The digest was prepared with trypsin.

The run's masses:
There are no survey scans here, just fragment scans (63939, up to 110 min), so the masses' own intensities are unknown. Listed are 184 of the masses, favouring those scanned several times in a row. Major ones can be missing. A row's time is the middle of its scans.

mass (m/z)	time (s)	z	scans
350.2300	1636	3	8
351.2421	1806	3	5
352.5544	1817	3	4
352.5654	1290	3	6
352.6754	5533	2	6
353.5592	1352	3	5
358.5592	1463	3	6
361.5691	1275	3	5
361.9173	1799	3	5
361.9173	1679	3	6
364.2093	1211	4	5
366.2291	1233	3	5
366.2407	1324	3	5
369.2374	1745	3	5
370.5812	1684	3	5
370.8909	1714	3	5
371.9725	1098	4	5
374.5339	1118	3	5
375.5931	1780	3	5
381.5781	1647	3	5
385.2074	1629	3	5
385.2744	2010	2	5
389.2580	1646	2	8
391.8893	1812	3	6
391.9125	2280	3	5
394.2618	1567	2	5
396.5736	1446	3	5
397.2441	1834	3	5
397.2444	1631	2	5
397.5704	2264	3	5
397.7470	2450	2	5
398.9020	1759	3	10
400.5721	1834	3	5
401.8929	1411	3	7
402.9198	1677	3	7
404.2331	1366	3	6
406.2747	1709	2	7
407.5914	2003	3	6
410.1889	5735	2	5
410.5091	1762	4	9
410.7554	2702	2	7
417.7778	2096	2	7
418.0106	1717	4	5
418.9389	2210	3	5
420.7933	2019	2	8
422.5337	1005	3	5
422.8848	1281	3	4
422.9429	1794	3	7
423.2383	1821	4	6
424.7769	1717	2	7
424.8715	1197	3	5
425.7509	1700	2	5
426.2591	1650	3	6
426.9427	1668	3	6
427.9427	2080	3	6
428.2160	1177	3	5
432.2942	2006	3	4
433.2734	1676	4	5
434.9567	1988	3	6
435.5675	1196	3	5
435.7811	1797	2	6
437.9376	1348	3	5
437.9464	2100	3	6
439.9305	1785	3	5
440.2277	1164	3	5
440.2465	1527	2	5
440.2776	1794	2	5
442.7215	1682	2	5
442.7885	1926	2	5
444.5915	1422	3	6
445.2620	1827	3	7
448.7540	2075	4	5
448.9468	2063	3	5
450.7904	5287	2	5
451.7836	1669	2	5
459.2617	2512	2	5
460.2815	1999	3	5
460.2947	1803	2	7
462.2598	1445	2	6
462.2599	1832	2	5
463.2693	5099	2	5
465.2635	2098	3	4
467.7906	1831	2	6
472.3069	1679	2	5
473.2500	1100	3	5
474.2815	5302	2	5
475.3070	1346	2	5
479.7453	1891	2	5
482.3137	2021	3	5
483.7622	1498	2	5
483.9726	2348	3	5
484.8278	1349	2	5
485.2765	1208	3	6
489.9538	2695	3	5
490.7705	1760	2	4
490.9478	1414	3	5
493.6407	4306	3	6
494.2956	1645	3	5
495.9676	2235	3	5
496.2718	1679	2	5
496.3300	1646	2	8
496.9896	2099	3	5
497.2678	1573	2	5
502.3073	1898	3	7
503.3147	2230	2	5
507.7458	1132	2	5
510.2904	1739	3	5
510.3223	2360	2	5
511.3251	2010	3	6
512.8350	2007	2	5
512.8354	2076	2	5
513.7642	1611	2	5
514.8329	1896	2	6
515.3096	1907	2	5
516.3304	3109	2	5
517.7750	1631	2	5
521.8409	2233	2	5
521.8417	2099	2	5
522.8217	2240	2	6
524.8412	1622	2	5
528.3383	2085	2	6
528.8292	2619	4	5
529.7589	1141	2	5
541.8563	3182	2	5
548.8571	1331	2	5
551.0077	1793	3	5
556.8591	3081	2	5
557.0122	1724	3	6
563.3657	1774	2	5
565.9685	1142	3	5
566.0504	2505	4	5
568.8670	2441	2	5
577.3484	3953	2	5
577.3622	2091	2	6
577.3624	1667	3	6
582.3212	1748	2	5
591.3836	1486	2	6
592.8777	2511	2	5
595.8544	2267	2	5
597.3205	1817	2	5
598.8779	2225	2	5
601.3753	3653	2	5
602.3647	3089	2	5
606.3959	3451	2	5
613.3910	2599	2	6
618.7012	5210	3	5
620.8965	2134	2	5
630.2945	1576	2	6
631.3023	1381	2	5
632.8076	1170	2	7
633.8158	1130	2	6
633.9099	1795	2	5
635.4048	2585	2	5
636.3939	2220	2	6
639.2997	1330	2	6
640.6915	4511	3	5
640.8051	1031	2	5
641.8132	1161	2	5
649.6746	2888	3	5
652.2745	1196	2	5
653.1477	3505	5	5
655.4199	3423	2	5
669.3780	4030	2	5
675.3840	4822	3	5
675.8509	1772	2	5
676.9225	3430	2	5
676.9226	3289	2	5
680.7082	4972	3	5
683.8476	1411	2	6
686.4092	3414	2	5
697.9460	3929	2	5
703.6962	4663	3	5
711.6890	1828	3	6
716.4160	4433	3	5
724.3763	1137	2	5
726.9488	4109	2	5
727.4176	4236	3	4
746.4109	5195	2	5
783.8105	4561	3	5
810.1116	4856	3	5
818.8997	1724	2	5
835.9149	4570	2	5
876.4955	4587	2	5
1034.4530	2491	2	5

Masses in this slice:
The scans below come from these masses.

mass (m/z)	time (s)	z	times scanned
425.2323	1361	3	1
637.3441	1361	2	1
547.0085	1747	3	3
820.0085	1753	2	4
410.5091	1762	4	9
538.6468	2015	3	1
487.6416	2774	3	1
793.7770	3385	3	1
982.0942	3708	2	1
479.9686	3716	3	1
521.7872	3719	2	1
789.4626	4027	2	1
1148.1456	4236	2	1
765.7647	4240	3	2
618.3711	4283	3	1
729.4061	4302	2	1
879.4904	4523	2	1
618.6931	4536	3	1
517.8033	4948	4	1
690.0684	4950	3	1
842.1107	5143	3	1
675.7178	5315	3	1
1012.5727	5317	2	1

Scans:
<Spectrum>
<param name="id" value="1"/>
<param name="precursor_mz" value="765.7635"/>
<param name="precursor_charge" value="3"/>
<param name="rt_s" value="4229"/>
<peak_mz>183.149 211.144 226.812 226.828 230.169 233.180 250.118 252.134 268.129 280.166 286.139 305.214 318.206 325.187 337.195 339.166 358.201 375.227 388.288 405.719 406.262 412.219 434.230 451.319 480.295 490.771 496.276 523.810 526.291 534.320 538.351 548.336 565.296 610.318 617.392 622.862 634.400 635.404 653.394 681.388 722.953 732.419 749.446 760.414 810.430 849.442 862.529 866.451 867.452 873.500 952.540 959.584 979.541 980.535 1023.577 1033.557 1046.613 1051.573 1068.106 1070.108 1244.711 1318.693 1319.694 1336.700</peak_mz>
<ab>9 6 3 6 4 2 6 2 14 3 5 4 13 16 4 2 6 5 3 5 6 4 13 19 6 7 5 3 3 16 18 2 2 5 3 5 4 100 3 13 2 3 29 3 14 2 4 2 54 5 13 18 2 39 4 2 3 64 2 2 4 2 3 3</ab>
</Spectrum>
Ranking:
- (tmtpro)-TQFEGLAPTSPINPSK(tmtpro) - 99%
Peak assignments: int. PI-CO = 183.149, int. PI = 211.144, int. PTS-H2O = 268.129, int. PTS = 286.139, whole tag = 305.214, y3++ = 318.206, int. PIN = 325.187, y4++ = 375.227, b1 = 406.262, int. SPIN = 412.219, y1 = 451.319, y6++ = 480.295, int. PTSPI = 496.276, y7++ = 523.810, b2 = 534.320, y2 = 538.351, int. PTSPIN = 610.318, y3-H2O = 617.392, y9++ = 622.862, y3 = 635.404, a3 = 653.394, b3 = 681.388, y4-NH3 = 732.419, y4 = 749.446, b4 = 810.430, b5-H2O = 849.442, y5 = 862.529, b5 = 867.452, a6 = 952.540, y6 = 959.584, b6 = 980.535, a7 = 1023.577, b7-H2O = 1033.557, y7 = 1046.613, b7 = 1051.573, y9 = 1244.711, b10-H2O = 1318.693, b10-H2O 13C = 1319.694, b10 = 1336.700

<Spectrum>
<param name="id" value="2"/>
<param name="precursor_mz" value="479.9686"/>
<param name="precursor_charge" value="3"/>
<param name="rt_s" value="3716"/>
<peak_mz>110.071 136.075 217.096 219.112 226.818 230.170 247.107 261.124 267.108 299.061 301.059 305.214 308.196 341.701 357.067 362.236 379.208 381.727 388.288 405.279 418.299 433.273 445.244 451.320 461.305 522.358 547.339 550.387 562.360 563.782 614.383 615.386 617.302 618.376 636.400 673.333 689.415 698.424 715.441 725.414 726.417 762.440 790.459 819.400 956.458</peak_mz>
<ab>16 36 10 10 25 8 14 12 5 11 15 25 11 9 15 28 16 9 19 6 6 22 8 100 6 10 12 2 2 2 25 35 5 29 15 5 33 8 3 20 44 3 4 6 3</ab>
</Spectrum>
Ranking:
- (tmtpro)-LEAAINAK(tmtpro) - 99%
Peak assignments: whole tag = 305.214, b1 = 418.299, y1 = 451.320, y2 = 522.358, b2 = 547.339, b3 = 618.376, y3 = 636.400, b4 = 689.415

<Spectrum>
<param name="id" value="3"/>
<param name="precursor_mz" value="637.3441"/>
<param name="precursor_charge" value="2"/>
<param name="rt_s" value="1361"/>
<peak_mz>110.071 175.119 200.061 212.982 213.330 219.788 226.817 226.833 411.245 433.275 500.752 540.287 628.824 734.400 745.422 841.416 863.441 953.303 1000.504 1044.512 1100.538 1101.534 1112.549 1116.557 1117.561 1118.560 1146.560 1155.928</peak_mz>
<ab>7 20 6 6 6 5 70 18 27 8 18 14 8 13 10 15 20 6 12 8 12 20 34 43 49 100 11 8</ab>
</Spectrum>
Ranking:
- (tmtpro)-QATEEHVR - 99%
Peak assignments: immonium H = 110.071, y1 = 175.119, y3 = 411.245, b1 = 433.275, b6++ = 500.752, y4 = 540.287, parent-NH3++ = 628.824, b4 = 734.400, y7 = 841.416, b5 = 863.441, b6 = 1000.504

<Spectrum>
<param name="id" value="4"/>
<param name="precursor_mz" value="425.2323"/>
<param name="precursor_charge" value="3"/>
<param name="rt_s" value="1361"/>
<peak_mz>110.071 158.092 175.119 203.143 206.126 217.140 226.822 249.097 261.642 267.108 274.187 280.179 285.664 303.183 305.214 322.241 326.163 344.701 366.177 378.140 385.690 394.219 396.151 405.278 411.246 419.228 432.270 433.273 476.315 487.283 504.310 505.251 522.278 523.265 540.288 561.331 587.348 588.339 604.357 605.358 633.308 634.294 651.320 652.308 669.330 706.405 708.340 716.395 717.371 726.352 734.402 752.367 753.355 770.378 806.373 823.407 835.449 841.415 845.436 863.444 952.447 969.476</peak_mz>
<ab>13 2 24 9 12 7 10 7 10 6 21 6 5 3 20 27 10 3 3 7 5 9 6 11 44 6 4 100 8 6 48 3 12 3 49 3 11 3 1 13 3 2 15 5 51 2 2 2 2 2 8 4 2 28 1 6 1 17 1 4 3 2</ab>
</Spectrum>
The same neutral mass as scan 3, at another charge and at about the same time. Shared peaks include scan 3's b1, b4, b5, y1, y3, y4 and y7.
Ranking:
- (tmtpro)-QATEEHVR - 99%
Peak assignments: immonium H = 110.071, y1-NH3 = 158.092, y1 = 175.119, y3++ = 206.126, int. EH-H2O = 249.097, y4-H2O++ = 261.642, int. EH = 267.108, y2 = 274.187, whole tag = 305.214, y5-H2O++ = 326.163, int. EHV = 366.177, int. EEH-H2O = 378.140, y6++ = 385.690, y3-NH3 = 394.219, int. EEH = 396.151, a1 = 405.278, y3 = 411.246, parent-H2O+++ = 419.228, b1 = 433.273, a2 = 476.315, b2-NH3 = 487.283, b2 = 504.310, y4-H2O = 522.278, y4-NH3 = 523.265, y4 = 540.288, b3-H2O = 587.348, b3 = 605.358, y5-H2O = 651.320, y5-NH3 = 652.308, y5 = 669.330, a4 = 706.405, b4-H2O = 716.395, b4-NH3 = 717.371, b4 = 734.402, y6-H2O = 752.367, y6-NH3 = 753.355, y6 = 770.378, y7-H2O = 823.407, a5 = 835.449, y7 = 841.415, b5-H2O = 845.436, b5 = 863.444

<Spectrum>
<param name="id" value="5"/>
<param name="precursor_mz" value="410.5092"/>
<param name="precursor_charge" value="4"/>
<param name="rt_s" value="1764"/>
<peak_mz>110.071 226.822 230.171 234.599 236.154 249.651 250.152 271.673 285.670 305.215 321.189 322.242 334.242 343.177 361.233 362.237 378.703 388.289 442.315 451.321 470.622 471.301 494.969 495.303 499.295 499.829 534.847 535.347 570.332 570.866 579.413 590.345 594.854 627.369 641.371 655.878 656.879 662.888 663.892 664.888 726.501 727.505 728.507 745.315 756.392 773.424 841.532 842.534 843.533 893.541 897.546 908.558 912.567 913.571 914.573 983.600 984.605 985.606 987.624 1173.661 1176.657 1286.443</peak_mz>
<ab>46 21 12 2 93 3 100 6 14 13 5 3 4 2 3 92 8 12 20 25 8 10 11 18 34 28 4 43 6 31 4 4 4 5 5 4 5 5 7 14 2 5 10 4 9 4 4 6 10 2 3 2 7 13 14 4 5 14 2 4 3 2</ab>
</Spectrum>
Ranking:
- (tmtpro)-GHAADK(tmtpro)K(tmtpro) - 99%
Peak assignments: immonium H = 110.071, b2++ = 250.152, b3++ = 285.670, whole tag = 305.215, b4++ = 321.189, a1 = 334.242, b1 = 362.237, b5++ = 378.703, y2++ = 442.315, y1 = 451.321, a2 = 471.301, b2 = 499.295, y3++ = 499.829, y4++ = 535.347, b3 = 570.332, y5++ = 570.866, b6++ = 594.854, b4 = 641.371, b5 = 756.392

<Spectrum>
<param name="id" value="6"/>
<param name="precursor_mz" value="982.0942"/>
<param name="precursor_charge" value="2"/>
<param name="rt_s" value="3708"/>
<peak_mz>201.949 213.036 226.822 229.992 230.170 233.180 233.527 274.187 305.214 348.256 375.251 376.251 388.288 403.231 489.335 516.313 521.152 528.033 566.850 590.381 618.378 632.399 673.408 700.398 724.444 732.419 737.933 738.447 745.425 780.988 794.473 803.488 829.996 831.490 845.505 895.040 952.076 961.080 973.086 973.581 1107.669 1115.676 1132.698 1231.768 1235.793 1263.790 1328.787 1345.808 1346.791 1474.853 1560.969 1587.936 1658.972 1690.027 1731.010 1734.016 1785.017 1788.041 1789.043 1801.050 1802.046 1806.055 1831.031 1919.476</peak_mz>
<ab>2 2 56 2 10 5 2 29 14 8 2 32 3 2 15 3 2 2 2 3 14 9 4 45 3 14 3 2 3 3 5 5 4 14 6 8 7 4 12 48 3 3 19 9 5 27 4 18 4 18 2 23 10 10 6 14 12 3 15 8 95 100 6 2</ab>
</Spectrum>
Ranking:
- (tmtpro)-ALENVK(tmtpro)PSIEVR - 99%
Peak assignments: y2 = 274.187, whole tag = 305.214, a1 = 348.256, b1 = 376.251, y3 = 403.231, b2 = 489.335, y4 = 516.313, y7++ = 566.850, a3 = 590.381, b3 = 618.378, b6++ = 632.399, y9++ = 673.408, y6 = 700.398, b8++ = 724.444, b4 = 732.419, y10++ = 737.933, b9++ = 780.988, y11++ = 794.473, a5 = 803.488, b5 = 831.490, b10++ = 845.505, b11++ = 895.040, parent-H2O++ = 973.086, parent-NH3++ = 973.581, y7-NH3 = 1115.676, y7 = 1132.698, y8 = 1231.768, a6 = 1235.793, b6 = 1263.790, y9-NH3 = 1328.787, y9 = 1345.808, y10 = 1474.853, b9 = 1560.969, y11 = 1587.936

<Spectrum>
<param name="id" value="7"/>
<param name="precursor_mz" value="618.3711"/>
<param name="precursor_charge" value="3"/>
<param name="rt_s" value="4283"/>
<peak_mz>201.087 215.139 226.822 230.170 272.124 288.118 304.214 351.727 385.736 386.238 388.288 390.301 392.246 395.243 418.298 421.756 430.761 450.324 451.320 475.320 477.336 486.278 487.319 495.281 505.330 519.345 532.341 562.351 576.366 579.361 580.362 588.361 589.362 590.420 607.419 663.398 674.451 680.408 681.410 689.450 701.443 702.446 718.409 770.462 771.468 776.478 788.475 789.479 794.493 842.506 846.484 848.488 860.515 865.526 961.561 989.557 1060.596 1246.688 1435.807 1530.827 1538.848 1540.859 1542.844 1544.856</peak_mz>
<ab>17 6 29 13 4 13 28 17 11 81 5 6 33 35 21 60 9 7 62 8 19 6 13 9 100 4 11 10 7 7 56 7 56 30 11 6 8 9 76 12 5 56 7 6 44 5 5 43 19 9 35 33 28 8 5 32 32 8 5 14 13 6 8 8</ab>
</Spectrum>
Ranking:
- (tmtpro)-LTGLIEEADK(tmtpro)R - 90%
Peak assignments: y2++ = 304.214, a1 = 390.301, b1 = 418.298, b2 = 519.345, b3 = 576.366, y2 = 607.419, b4 = 689.450, y10++ = 718.409, b9 = 1246.688, y10 = 1435.807

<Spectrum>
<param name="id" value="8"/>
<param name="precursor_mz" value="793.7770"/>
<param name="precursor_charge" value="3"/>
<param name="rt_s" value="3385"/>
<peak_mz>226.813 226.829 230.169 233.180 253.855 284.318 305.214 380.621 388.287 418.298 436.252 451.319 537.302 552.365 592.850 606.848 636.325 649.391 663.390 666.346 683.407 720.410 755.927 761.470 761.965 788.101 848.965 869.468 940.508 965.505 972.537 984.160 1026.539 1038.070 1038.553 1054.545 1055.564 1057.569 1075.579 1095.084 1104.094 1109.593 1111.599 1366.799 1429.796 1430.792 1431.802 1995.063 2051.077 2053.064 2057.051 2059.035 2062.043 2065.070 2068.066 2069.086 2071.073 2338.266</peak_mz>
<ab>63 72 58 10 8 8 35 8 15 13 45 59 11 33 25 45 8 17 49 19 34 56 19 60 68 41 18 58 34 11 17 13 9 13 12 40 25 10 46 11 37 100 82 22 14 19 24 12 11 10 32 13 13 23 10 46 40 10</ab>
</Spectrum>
Ranking:
- (tmtpro)-MTENK(tmtpro)INAGEMTK(tmtpro) - 99%
Peak assignments: whole tag = 305.214, b1 = 436.252, y1 = 451.319, b2 = 537.302, y2 = 552.365, b5++ = 606.848, b6++ = 663.390, b3 = 666.346, y3 = 683.407, b7++ = 720.410, b8++ = 755.927, parent-NH3+++ = 788.101, b10++ = 848.965, y5 = 869.468, y6 = 940.508, y12++ = 972.537, y7 = 1054.545

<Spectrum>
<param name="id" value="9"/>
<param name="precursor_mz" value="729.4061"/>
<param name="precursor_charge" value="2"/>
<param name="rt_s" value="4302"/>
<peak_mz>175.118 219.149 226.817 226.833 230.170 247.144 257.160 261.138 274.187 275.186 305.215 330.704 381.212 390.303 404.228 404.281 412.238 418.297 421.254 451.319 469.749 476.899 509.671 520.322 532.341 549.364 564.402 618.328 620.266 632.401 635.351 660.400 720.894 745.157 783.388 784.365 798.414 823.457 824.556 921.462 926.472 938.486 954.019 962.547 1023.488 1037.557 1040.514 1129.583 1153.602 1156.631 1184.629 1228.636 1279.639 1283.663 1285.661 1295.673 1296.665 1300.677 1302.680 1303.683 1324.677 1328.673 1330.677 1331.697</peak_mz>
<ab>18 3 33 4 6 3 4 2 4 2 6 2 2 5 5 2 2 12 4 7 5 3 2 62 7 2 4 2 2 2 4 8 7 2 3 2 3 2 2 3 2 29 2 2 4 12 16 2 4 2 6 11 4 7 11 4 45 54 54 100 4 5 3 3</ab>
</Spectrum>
Ranking:
- (tmtpro)-LNQYDVFVR - 99%
Peak assignments: y1 = 175.118, y2-NH3 = 257.160, y2 = 274.187, whole tag = 305.215, a1 = 390.303, y3-NH3 = 404.228, b1 = 418.297, y3 = 421.254, y4 = 520.322, b2 = 532.341, y5-NH3 = 618.328, a3 = 632.401, y5 = 635.351, b3 = 660.400, parent-NH3++ = 720.894, y6 = 798.414, b4 = 823.457, b5-NH3 = 921.462, y7 = 926.472, b5 = 938.486, y8-NH3 = 1023.488, b6 = 1037.557, y8 = 1040.514, a7 = 1156.631, b7 = 1184.629

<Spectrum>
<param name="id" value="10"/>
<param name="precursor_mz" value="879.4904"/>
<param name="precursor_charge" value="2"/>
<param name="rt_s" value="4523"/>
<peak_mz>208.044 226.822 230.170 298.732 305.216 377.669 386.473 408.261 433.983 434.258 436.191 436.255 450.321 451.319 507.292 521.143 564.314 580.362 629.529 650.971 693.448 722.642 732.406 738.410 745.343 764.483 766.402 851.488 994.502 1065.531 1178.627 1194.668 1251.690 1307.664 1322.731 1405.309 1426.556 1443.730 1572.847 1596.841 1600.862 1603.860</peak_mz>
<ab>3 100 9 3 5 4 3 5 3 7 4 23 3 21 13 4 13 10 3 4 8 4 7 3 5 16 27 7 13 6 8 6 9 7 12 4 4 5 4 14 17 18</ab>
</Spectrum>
Ranking:
- (tmtpro)-MAGPAFDALEK(tmtpro) - 99%
Peak assignments: whole tag = 305.216, a1 = 408.261, b1 = 436.255, y1 = 451.319, b2 = 507.292, b3 = 564.314, y2 = 580.362, y3 = 693.448, b5 = 732.406, y4 = 764.483, b7 = 994.502, b8 = 1065.531, b9 = 1178.627, y8 = 1194.668, y9 = 1251.690, b10 = 1307.664, y10 = 1322.731

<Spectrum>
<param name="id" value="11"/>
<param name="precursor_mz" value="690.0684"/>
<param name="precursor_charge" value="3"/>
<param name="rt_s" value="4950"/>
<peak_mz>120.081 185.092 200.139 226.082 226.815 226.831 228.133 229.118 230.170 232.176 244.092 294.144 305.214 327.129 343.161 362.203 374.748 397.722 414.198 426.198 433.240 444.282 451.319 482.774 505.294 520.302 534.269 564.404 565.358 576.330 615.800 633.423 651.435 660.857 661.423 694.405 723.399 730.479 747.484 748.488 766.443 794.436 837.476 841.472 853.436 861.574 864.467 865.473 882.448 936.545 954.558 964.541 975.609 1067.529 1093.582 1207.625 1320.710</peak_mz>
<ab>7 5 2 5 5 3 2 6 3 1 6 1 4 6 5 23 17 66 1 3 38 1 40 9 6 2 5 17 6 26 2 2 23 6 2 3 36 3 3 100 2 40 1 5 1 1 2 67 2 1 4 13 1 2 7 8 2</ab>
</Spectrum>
Ranking:
- (tmtpro)-AEAFAAVENIPSIK(tmtpro) - 99%
Peak assignments: immonium F = 120.081, int. PS = 185.092, int. NI-CO = 200.139, int. EN-H2O = 226.082, int. NI = 228.133, int. VE = 229.118, int. EN = 244.092, whole tag = 305.214, int. VEN = 343.161, y4++ = 374.748, int. AVEN = 414.198, y1 = 451.319, b2 = 505.294, y2 = 564.404, b3 = 576.330, y3-H2O = 633.423, y3 = 651.435, b4 = 723.399, y4-H2O = 730.479, y4 = 748.488, a5 = 766.443, b5 = 794.436, a6 = 837.476, y5 = 861.574, b6 = 865.473, a7 = 936.545, b7 = 964.541, y6 = 975.609, b8 = 1093.582, b9 = 1207.625, b10 = 1320.710

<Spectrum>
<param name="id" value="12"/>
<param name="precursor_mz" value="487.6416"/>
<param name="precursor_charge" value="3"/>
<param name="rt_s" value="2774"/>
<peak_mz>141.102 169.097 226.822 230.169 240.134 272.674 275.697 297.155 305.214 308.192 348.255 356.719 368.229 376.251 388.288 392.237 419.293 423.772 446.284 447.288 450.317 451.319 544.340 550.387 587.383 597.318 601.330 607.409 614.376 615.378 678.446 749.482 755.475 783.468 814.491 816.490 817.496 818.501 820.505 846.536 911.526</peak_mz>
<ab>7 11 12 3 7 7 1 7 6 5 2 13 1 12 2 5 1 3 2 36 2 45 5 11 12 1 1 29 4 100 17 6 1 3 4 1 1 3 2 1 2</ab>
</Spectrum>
Ranking:
- (tmtpro)-AAPAPAAGVK(tmtpro) - 99%
Peak assignments: int. AP-CO = 141.102, int. AP = 169.097, int. APA = 240.134, y2++ = 275.697, int. PAAG = 297.155, whole tag = 305.214, a1 = 348.255, b1 = 376.251, a2 = 419.293, y6++ = 423.772, b2 = 447.288, y1 = 451.319, b3 = 544.340, y2 = 550.387, a4 = 587.383, y3 = 607.409, b4 = 615.378, y4 = 678.446, y5 = 749.482, a6 = 755.475, b6 = 783.468, y6 = 846.536, b8 = 911.526

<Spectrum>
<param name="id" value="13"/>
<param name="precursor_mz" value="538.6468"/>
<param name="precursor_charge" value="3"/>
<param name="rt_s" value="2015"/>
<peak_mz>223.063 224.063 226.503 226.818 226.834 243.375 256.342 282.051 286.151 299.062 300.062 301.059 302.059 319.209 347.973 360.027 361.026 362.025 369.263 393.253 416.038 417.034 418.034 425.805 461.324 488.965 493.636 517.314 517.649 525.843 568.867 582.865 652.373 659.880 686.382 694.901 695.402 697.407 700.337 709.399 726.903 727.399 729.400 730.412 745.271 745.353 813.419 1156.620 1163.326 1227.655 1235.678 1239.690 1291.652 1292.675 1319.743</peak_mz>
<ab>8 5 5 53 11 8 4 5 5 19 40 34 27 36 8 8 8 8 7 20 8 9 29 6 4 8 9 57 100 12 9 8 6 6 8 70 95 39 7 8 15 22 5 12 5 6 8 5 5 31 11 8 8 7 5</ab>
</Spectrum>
Ranking:
- (tmtpro)-K(tmtpro)IAENM(ox)QR - 90%
Peak assignments: y2-NH3 = 286.151, b1++ = 369.263, b2++ = 425.805, b3++ = 461.324, parent-CH4SO+++ = 517.314, parent-CH4SO+++ 13C = 517.649, b4++ = 525.843, b5++ = 582.865, y6-CH4SO = 700.337, y7-CH4SO = 813.419

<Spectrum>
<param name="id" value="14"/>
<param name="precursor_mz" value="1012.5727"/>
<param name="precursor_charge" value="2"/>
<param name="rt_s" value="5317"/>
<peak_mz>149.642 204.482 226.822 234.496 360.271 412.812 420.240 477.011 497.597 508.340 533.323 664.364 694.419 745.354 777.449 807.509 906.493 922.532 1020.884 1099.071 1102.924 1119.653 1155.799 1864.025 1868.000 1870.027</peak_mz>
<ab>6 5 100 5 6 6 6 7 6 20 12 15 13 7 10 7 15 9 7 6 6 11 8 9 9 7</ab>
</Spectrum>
Ranking:
- (tmtpro)-DIMIEPVDIWGK(tmtpro) - 99%
Peak assignments: b1 = 420.240, y2 = 508.340, b2 = 533.323, b3 = 664.364, y3 = 694.419, b4 = 777.449, y4 = 807.509, b5 = 906.493, y5 = 922.532

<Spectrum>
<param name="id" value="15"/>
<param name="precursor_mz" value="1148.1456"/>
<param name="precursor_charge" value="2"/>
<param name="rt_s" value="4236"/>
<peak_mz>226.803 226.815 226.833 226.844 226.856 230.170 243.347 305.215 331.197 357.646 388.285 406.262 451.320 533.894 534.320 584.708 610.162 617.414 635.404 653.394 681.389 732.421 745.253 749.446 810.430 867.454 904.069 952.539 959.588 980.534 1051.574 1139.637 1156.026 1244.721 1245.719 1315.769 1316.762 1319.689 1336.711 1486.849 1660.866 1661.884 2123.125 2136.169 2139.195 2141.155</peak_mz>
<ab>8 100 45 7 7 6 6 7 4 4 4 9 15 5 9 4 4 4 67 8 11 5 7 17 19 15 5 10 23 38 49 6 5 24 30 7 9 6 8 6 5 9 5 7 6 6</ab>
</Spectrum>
Same neutral mass as scan 1, at another charge and at about the same time. Recurring here: that scan's b6, b7, b10, y1, y3, y4, y6 and y9.
Ranking:
- (tmtpro)-TQFEGLAPTSPINPSK(tmtpro) - 99%
Peak assignments: whole tag = 305.215, b1 = 406.262, y1 = 451.320, b2 = 534.320, y3 = 635.404, a3 = 653.394, b3 = 681.389, y4-NH3 = 732.421, y4 = 749.446, b4 = 810.430, b5 = 867.454, a6 = 952.539, y6 = 959.588, b6 = 980.534, b7 = 1051.574, parent-NH3++ = 1139.637, y9 = 1244.721, y9 13C = 1245.719, b10-NH3 = 1319.689, b10 = 1336.711

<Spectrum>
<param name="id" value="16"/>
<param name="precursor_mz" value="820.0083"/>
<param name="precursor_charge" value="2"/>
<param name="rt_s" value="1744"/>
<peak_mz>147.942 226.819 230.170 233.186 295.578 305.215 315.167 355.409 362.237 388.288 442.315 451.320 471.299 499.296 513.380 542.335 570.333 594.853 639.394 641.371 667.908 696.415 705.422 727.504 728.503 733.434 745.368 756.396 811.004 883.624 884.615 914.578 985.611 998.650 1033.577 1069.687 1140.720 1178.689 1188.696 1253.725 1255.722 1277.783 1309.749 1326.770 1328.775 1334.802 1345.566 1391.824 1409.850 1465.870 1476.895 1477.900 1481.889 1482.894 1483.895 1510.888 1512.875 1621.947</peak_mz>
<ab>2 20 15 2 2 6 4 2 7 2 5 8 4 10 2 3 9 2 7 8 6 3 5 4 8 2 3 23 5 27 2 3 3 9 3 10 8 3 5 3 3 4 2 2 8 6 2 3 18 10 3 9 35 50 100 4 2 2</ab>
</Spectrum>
Same neutral mass as scan 5, at another charge and at about the same time. The peaks in common include scan 5's b1, b2, b3, b4, b5, b6++ and y1.
Ranking:
- (tmtpro)-GHAADK(tmtpro)K(tmtpro) - 99%
Peak assignments: whole tag = 305.215, b1 = 362.237, y1 = 451.320, a2 = 471.299, b2 = 499.296, a3 = 542.335, b3 = 570.333, b6++ = 594.853, y6++ = 639.394, b4 = 641.371, b5 = 756.396, parent-H2O++ = 811.004, y2 = 883.624, y3 = 998.650, y4 = 1069.687, y5 = 1140.720, b6 = 1188.696, y6 = 1277.783

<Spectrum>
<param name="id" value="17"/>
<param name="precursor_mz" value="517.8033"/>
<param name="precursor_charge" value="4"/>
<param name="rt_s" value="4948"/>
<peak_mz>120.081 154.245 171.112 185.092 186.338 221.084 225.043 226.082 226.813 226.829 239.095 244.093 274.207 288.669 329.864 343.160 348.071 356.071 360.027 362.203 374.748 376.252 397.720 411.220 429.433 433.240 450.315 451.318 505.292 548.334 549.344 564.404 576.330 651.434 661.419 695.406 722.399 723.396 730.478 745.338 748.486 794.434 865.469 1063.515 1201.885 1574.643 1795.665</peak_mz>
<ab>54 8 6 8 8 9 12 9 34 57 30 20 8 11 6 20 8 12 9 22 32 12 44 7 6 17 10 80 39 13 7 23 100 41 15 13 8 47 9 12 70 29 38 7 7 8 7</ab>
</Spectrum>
The same neutral mass as scan 11, at another charge and at about the same time. Shared peaks include scan 11's b4, b5, b6, y1, y2, y3, y4 and y4++.
Ranking:
- (tmtpro)-AEAFAAVENIPSIK(tmtpro) - 99%
Peak assignments: immonium F = 120.081, int. AV = 171.112, int. PS = 185.092, int. EN-H2O = 226.082, int. EN = 244.093, int. VEN = 343.160, y4++ = 374.748, b1 = 376.252, y1 = 451.318, b2 = 505.292, a3 = 548.334, y2 = 564.404, b3 = 576.330, y3 = 651.434, a4 = 695.406, b4 = 723.396, y4-H2O = 730.478, y4 = 748.486, b5 = 794.434, b6 = 865.469

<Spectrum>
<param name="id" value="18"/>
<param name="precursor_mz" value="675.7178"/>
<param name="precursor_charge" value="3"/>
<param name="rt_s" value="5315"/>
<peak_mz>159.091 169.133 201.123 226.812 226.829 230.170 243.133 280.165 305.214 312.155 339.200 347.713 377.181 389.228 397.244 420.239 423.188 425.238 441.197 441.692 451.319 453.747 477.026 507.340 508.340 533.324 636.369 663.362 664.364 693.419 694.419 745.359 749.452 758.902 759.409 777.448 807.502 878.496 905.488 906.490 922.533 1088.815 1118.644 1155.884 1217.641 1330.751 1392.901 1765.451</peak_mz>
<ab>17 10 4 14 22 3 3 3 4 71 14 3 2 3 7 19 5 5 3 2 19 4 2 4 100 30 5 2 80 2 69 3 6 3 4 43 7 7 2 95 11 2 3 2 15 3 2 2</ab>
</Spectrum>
Ranking:
- (tmtpro)-DIMIEPVDIWGK(tmtpro) picked at isotope +1 - 99%
Peak assignments: immonium W = 159.091, int. IE = 243.133, whole tag = 305.214, int. PVD = 312.155, y3-NH3++ = 339.200, y3++ = 347.713, b1 = 420.239, int. PVDI = 425.238, int. EPVD = 441.197, y1 = 451.319, y2 = 508.340, b2 = 533.324, a3 = 636.369, b3 = 664.364, y3 = 694.419, a4 = 749.452, b4 = 777.448, y4 = 807.502, a5 = 878.496, b5 = 906.490, y5 = 922.533, y7 = 1118.644, b8 = 1217.641

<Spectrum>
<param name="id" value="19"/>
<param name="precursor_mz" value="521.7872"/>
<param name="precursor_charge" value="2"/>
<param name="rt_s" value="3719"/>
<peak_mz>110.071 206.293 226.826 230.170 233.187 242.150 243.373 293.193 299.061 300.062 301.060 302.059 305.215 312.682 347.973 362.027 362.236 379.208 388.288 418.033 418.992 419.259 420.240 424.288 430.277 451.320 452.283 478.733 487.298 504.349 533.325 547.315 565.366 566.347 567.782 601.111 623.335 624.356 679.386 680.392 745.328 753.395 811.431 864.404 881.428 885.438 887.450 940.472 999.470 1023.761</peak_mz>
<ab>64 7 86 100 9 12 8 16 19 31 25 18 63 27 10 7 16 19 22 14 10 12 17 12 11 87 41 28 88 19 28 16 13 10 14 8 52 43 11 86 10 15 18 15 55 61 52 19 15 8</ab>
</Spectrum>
Ranking: no reliable match
Some peaks fit a peptide that may have been co-isolated: (tmtpro)-FIDMEHGAIAR, 3+, precursor 521.95. Ions: y4 = 430.277, y5 = 487.298, b2 = 565.366, y6 = 624.356, b3 = 680.392, y7 = 753.395, b4 = 811.431, b5 = 940.472, y9 = 999.470

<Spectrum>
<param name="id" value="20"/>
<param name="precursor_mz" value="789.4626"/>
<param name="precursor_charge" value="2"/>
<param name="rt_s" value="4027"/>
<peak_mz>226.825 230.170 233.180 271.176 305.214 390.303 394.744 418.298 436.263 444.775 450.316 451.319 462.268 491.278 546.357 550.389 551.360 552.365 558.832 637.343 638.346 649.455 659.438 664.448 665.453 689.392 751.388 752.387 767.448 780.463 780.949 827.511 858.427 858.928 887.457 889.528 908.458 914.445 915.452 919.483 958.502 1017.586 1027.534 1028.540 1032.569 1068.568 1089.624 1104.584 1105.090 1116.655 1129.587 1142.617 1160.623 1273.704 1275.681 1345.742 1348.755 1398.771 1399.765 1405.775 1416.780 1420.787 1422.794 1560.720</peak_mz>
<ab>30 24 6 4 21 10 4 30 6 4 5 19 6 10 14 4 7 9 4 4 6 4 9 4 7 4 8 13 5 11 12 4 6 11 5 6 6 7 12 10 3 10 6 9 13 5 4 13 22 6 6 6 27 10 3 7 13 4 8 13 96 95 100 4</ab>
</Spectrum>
Ranking:
- (tmtpro)-LQLETQVSSLR - 99%
Peak assignments: y2-NH3 = 271.176, whole tag = 305.214, a1 = 390.303, b1 = 418.298, y4 = 462.268, b2 = 546.357, b3 = 659.438, y6 = 689.392, parent-H2O++ = 780.463, parent-NH3++ = 780.949, b5 = 889.528, y8 = 919.483, b6 = 1017.586, y9 = 1032.569, b7 = 1116.655, y10-H2O = 1142.617, y10 = 1160.623, b9-NH3 = 1273.704
Further peaks fit a co-eluting peptide: (tmtpro)-GEFNYLTK(tmtpro), 2+, precursor 790.45. Ions: y1 = 451.319, b2 = 491.278, y2 = 552.365, b3 = 638.346, y3 = 665.453, b4 = 752.387, b5 = 915.452, b6 = 1028.540, y6 = 1089.624, b7 = 1129.587

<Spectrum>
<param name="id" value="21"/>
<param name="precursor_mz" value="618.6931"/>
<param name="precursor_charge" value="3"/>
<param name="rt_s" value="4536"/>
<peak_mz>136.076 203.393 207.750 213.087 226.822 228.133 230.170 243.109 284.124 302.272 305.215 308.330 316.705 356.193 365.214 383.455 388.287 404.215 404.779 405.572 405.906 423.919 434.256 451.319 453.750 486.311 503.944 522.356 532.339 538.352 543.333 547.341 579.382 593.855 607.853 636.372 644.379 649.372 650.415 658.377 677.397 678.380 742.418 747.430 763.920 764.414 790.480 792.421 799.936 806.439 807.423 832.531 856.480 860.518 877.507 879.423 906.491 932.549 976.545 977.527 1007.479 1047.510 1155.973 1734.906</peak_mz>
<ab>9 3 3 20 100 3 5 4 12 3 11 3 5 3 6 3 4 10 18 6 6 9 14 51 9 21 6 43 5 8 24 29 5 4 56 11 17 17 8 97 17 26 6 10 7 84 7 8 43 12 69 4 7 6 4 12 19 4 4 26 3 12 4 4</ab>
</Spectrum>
Ranking:
- (tmtpro)-EIMQ(deam)VALNQAK(tmtpro) - 99%
Peak assignments: whole tag = 305.215, int. LNQ = 356.193, b1 = 434.256, y1 = 451.319, y2 = 522.356, b2 = 547.341, y3 = 650.415, b3 = 678.380, y4-NH3 = 747.430, b4 = 807.423, y5-NH3 = 860.518, b5 = 906.491, b6 = 977.527

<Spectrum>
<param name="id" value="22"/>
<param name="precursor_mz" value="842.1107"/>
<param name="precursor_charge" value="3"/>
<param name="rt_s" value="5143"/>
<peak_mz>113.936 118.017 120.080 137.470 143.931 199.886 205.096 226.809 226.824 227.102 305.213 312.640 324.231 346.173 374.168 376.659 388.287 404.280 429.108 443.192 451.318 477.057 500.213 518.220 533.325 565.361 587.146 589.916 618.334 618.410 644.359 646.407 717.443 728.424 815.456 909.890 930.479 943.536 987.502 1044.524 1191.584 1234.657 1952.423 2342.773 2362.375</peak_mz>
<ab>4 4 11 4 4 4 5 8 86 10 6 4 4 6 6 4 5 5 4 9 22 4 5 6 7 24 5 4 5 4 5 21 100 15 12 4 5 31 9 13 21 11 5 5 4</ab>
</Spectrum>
Ranking:
- (tmtpro)-VELAPEFSGVFGGDSYNK(tmtpro) - 99%
Peak assignments: immonium F = 120.080, int. FG = 205.096, int. PE = 227.102, whole tag = 305.213, int. PEF = 374.168, b1 = 404.280, y1 = 451.318, int. PEFSG = 518.220, b2 = 533.325, y2 = 565.361, a3 = 618.410, b3 = 646.407, b4 = 717.443, y3 = 728.424, y4 = 815.456, y5 = 930.479, b6 = 943.536, y6 = 987.502, y7 = 1044.524, y8 = 1191.584, b9 = 1234.657

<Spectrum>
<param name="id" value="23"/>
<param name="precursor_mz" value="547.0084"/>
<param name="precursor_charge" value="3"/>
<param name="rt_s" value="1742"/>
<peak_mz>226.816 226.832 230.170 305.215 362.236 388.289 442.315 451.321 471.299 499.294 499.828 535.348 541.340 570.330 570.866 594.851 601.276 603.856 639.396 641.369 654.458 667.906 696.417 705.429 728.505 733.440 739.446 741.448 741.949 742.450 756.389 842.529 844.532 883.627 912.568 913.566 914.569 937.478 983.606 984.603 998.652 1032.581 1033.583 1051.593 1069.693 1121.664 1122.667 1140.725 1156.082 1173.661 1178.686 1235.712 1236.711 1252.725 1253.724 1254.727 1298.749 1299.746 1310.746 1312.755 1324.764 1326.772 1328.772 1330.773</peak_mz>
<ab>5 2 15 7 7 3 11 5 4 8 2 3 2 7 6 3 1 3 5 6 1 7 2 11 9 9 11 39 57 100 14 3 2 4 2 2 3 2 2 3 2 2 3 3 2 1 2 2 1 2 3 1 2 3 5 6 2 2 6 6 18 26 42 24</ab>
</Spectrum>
The same neutral mass as scan 16, at another charge and at about the same time. Recurring here: that scan's b5, b6++, y1, y2, y3, y4, y5 and y6++.
Ranking:
- (tmtpro)-GHAADK(tmtpro)K(tmtpro) - 99%
Peak assignments: whole tag = 305.215, b1 = 362.236, y2++ = 442.315, y1 = 451.321, a2 = 471.299, b2 = 499.294, y3++ = 499.828, y4++ = 535.348, parent-NH3+++ = 541.340, b3 = 570.330, y5++ = 570.866, b6++ = 594.851, y6++ = 639.396, b4 = 641.369, b5 = 756.389, y2 = 883.627, y3 = 998.652, y4 = 1069.693, y5 = 1140.725

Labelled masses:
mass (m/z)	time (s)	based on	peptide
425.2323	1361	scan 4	(tmtpro)-QATEEHVR
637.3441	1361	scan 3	(tmtpro)-QATEEHVR
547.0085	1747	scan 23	(tmtpro)-GHAADK(tmtpro)K(tmtpro)
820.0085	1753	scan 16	(tmtpro)-GHAADK(tmtpro)K(tmtpro)
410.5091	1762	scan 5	(tmtpro)-GHAADK(tmtpro)K(tmtpro)
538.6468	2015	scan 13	(tmtpro)-K(tmtpro)IAENM(ox)QR
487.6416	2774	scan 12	(tmtpro)-AAPAPAAGVK(tmtpro)
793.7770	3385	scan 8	(tmtpro)-MTENK(tmtpro)INAGEMTK(tmtpro)
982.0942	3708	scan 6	(tmtpro)-ALENVK(tmtpro)PSIEVR
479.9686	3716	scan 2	(tmtpro)-LEAAINAK(tmtpro)
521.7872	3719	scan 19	unknown
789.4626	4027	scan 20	(tmtpro)-LQLETQVSSLR
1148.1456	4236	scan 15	(tmtpro)-TQFEGLAPTSPINPSK(tmtpro)
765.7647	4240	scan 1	(tmtpro)-TQFEGLAPTSPINPSK(tmtpro)
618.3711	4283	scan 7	(tmtpro)-LTGLIEEADK(tmtpro)R
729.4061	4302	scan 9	(tmtpro)-LNQYDVFVR
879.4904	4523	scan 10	(tmtpro)-MAGPAFDALEK(tmtpro)
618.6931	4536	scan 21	(tmtpro)-EIMQ(deam)VALNQAK(tmtpro)
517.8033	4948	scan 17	(tmtpro)-AEAFAAVENIPSIK(tmtpro)
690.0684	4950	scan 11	(tmtpro)-AEAFAAVENIPSIK(tmtpro)
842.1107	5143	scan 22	(tmtpro)-VELAPEFSGVFGGDSYNK(tmtpro)
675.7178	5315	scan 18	(tmtpro)-DIMIEPVDIWGK(tmtpro) picked at isotope +1
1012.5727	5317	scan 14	(tmtpro)-DIMIEPVDIWGK(tmtpro)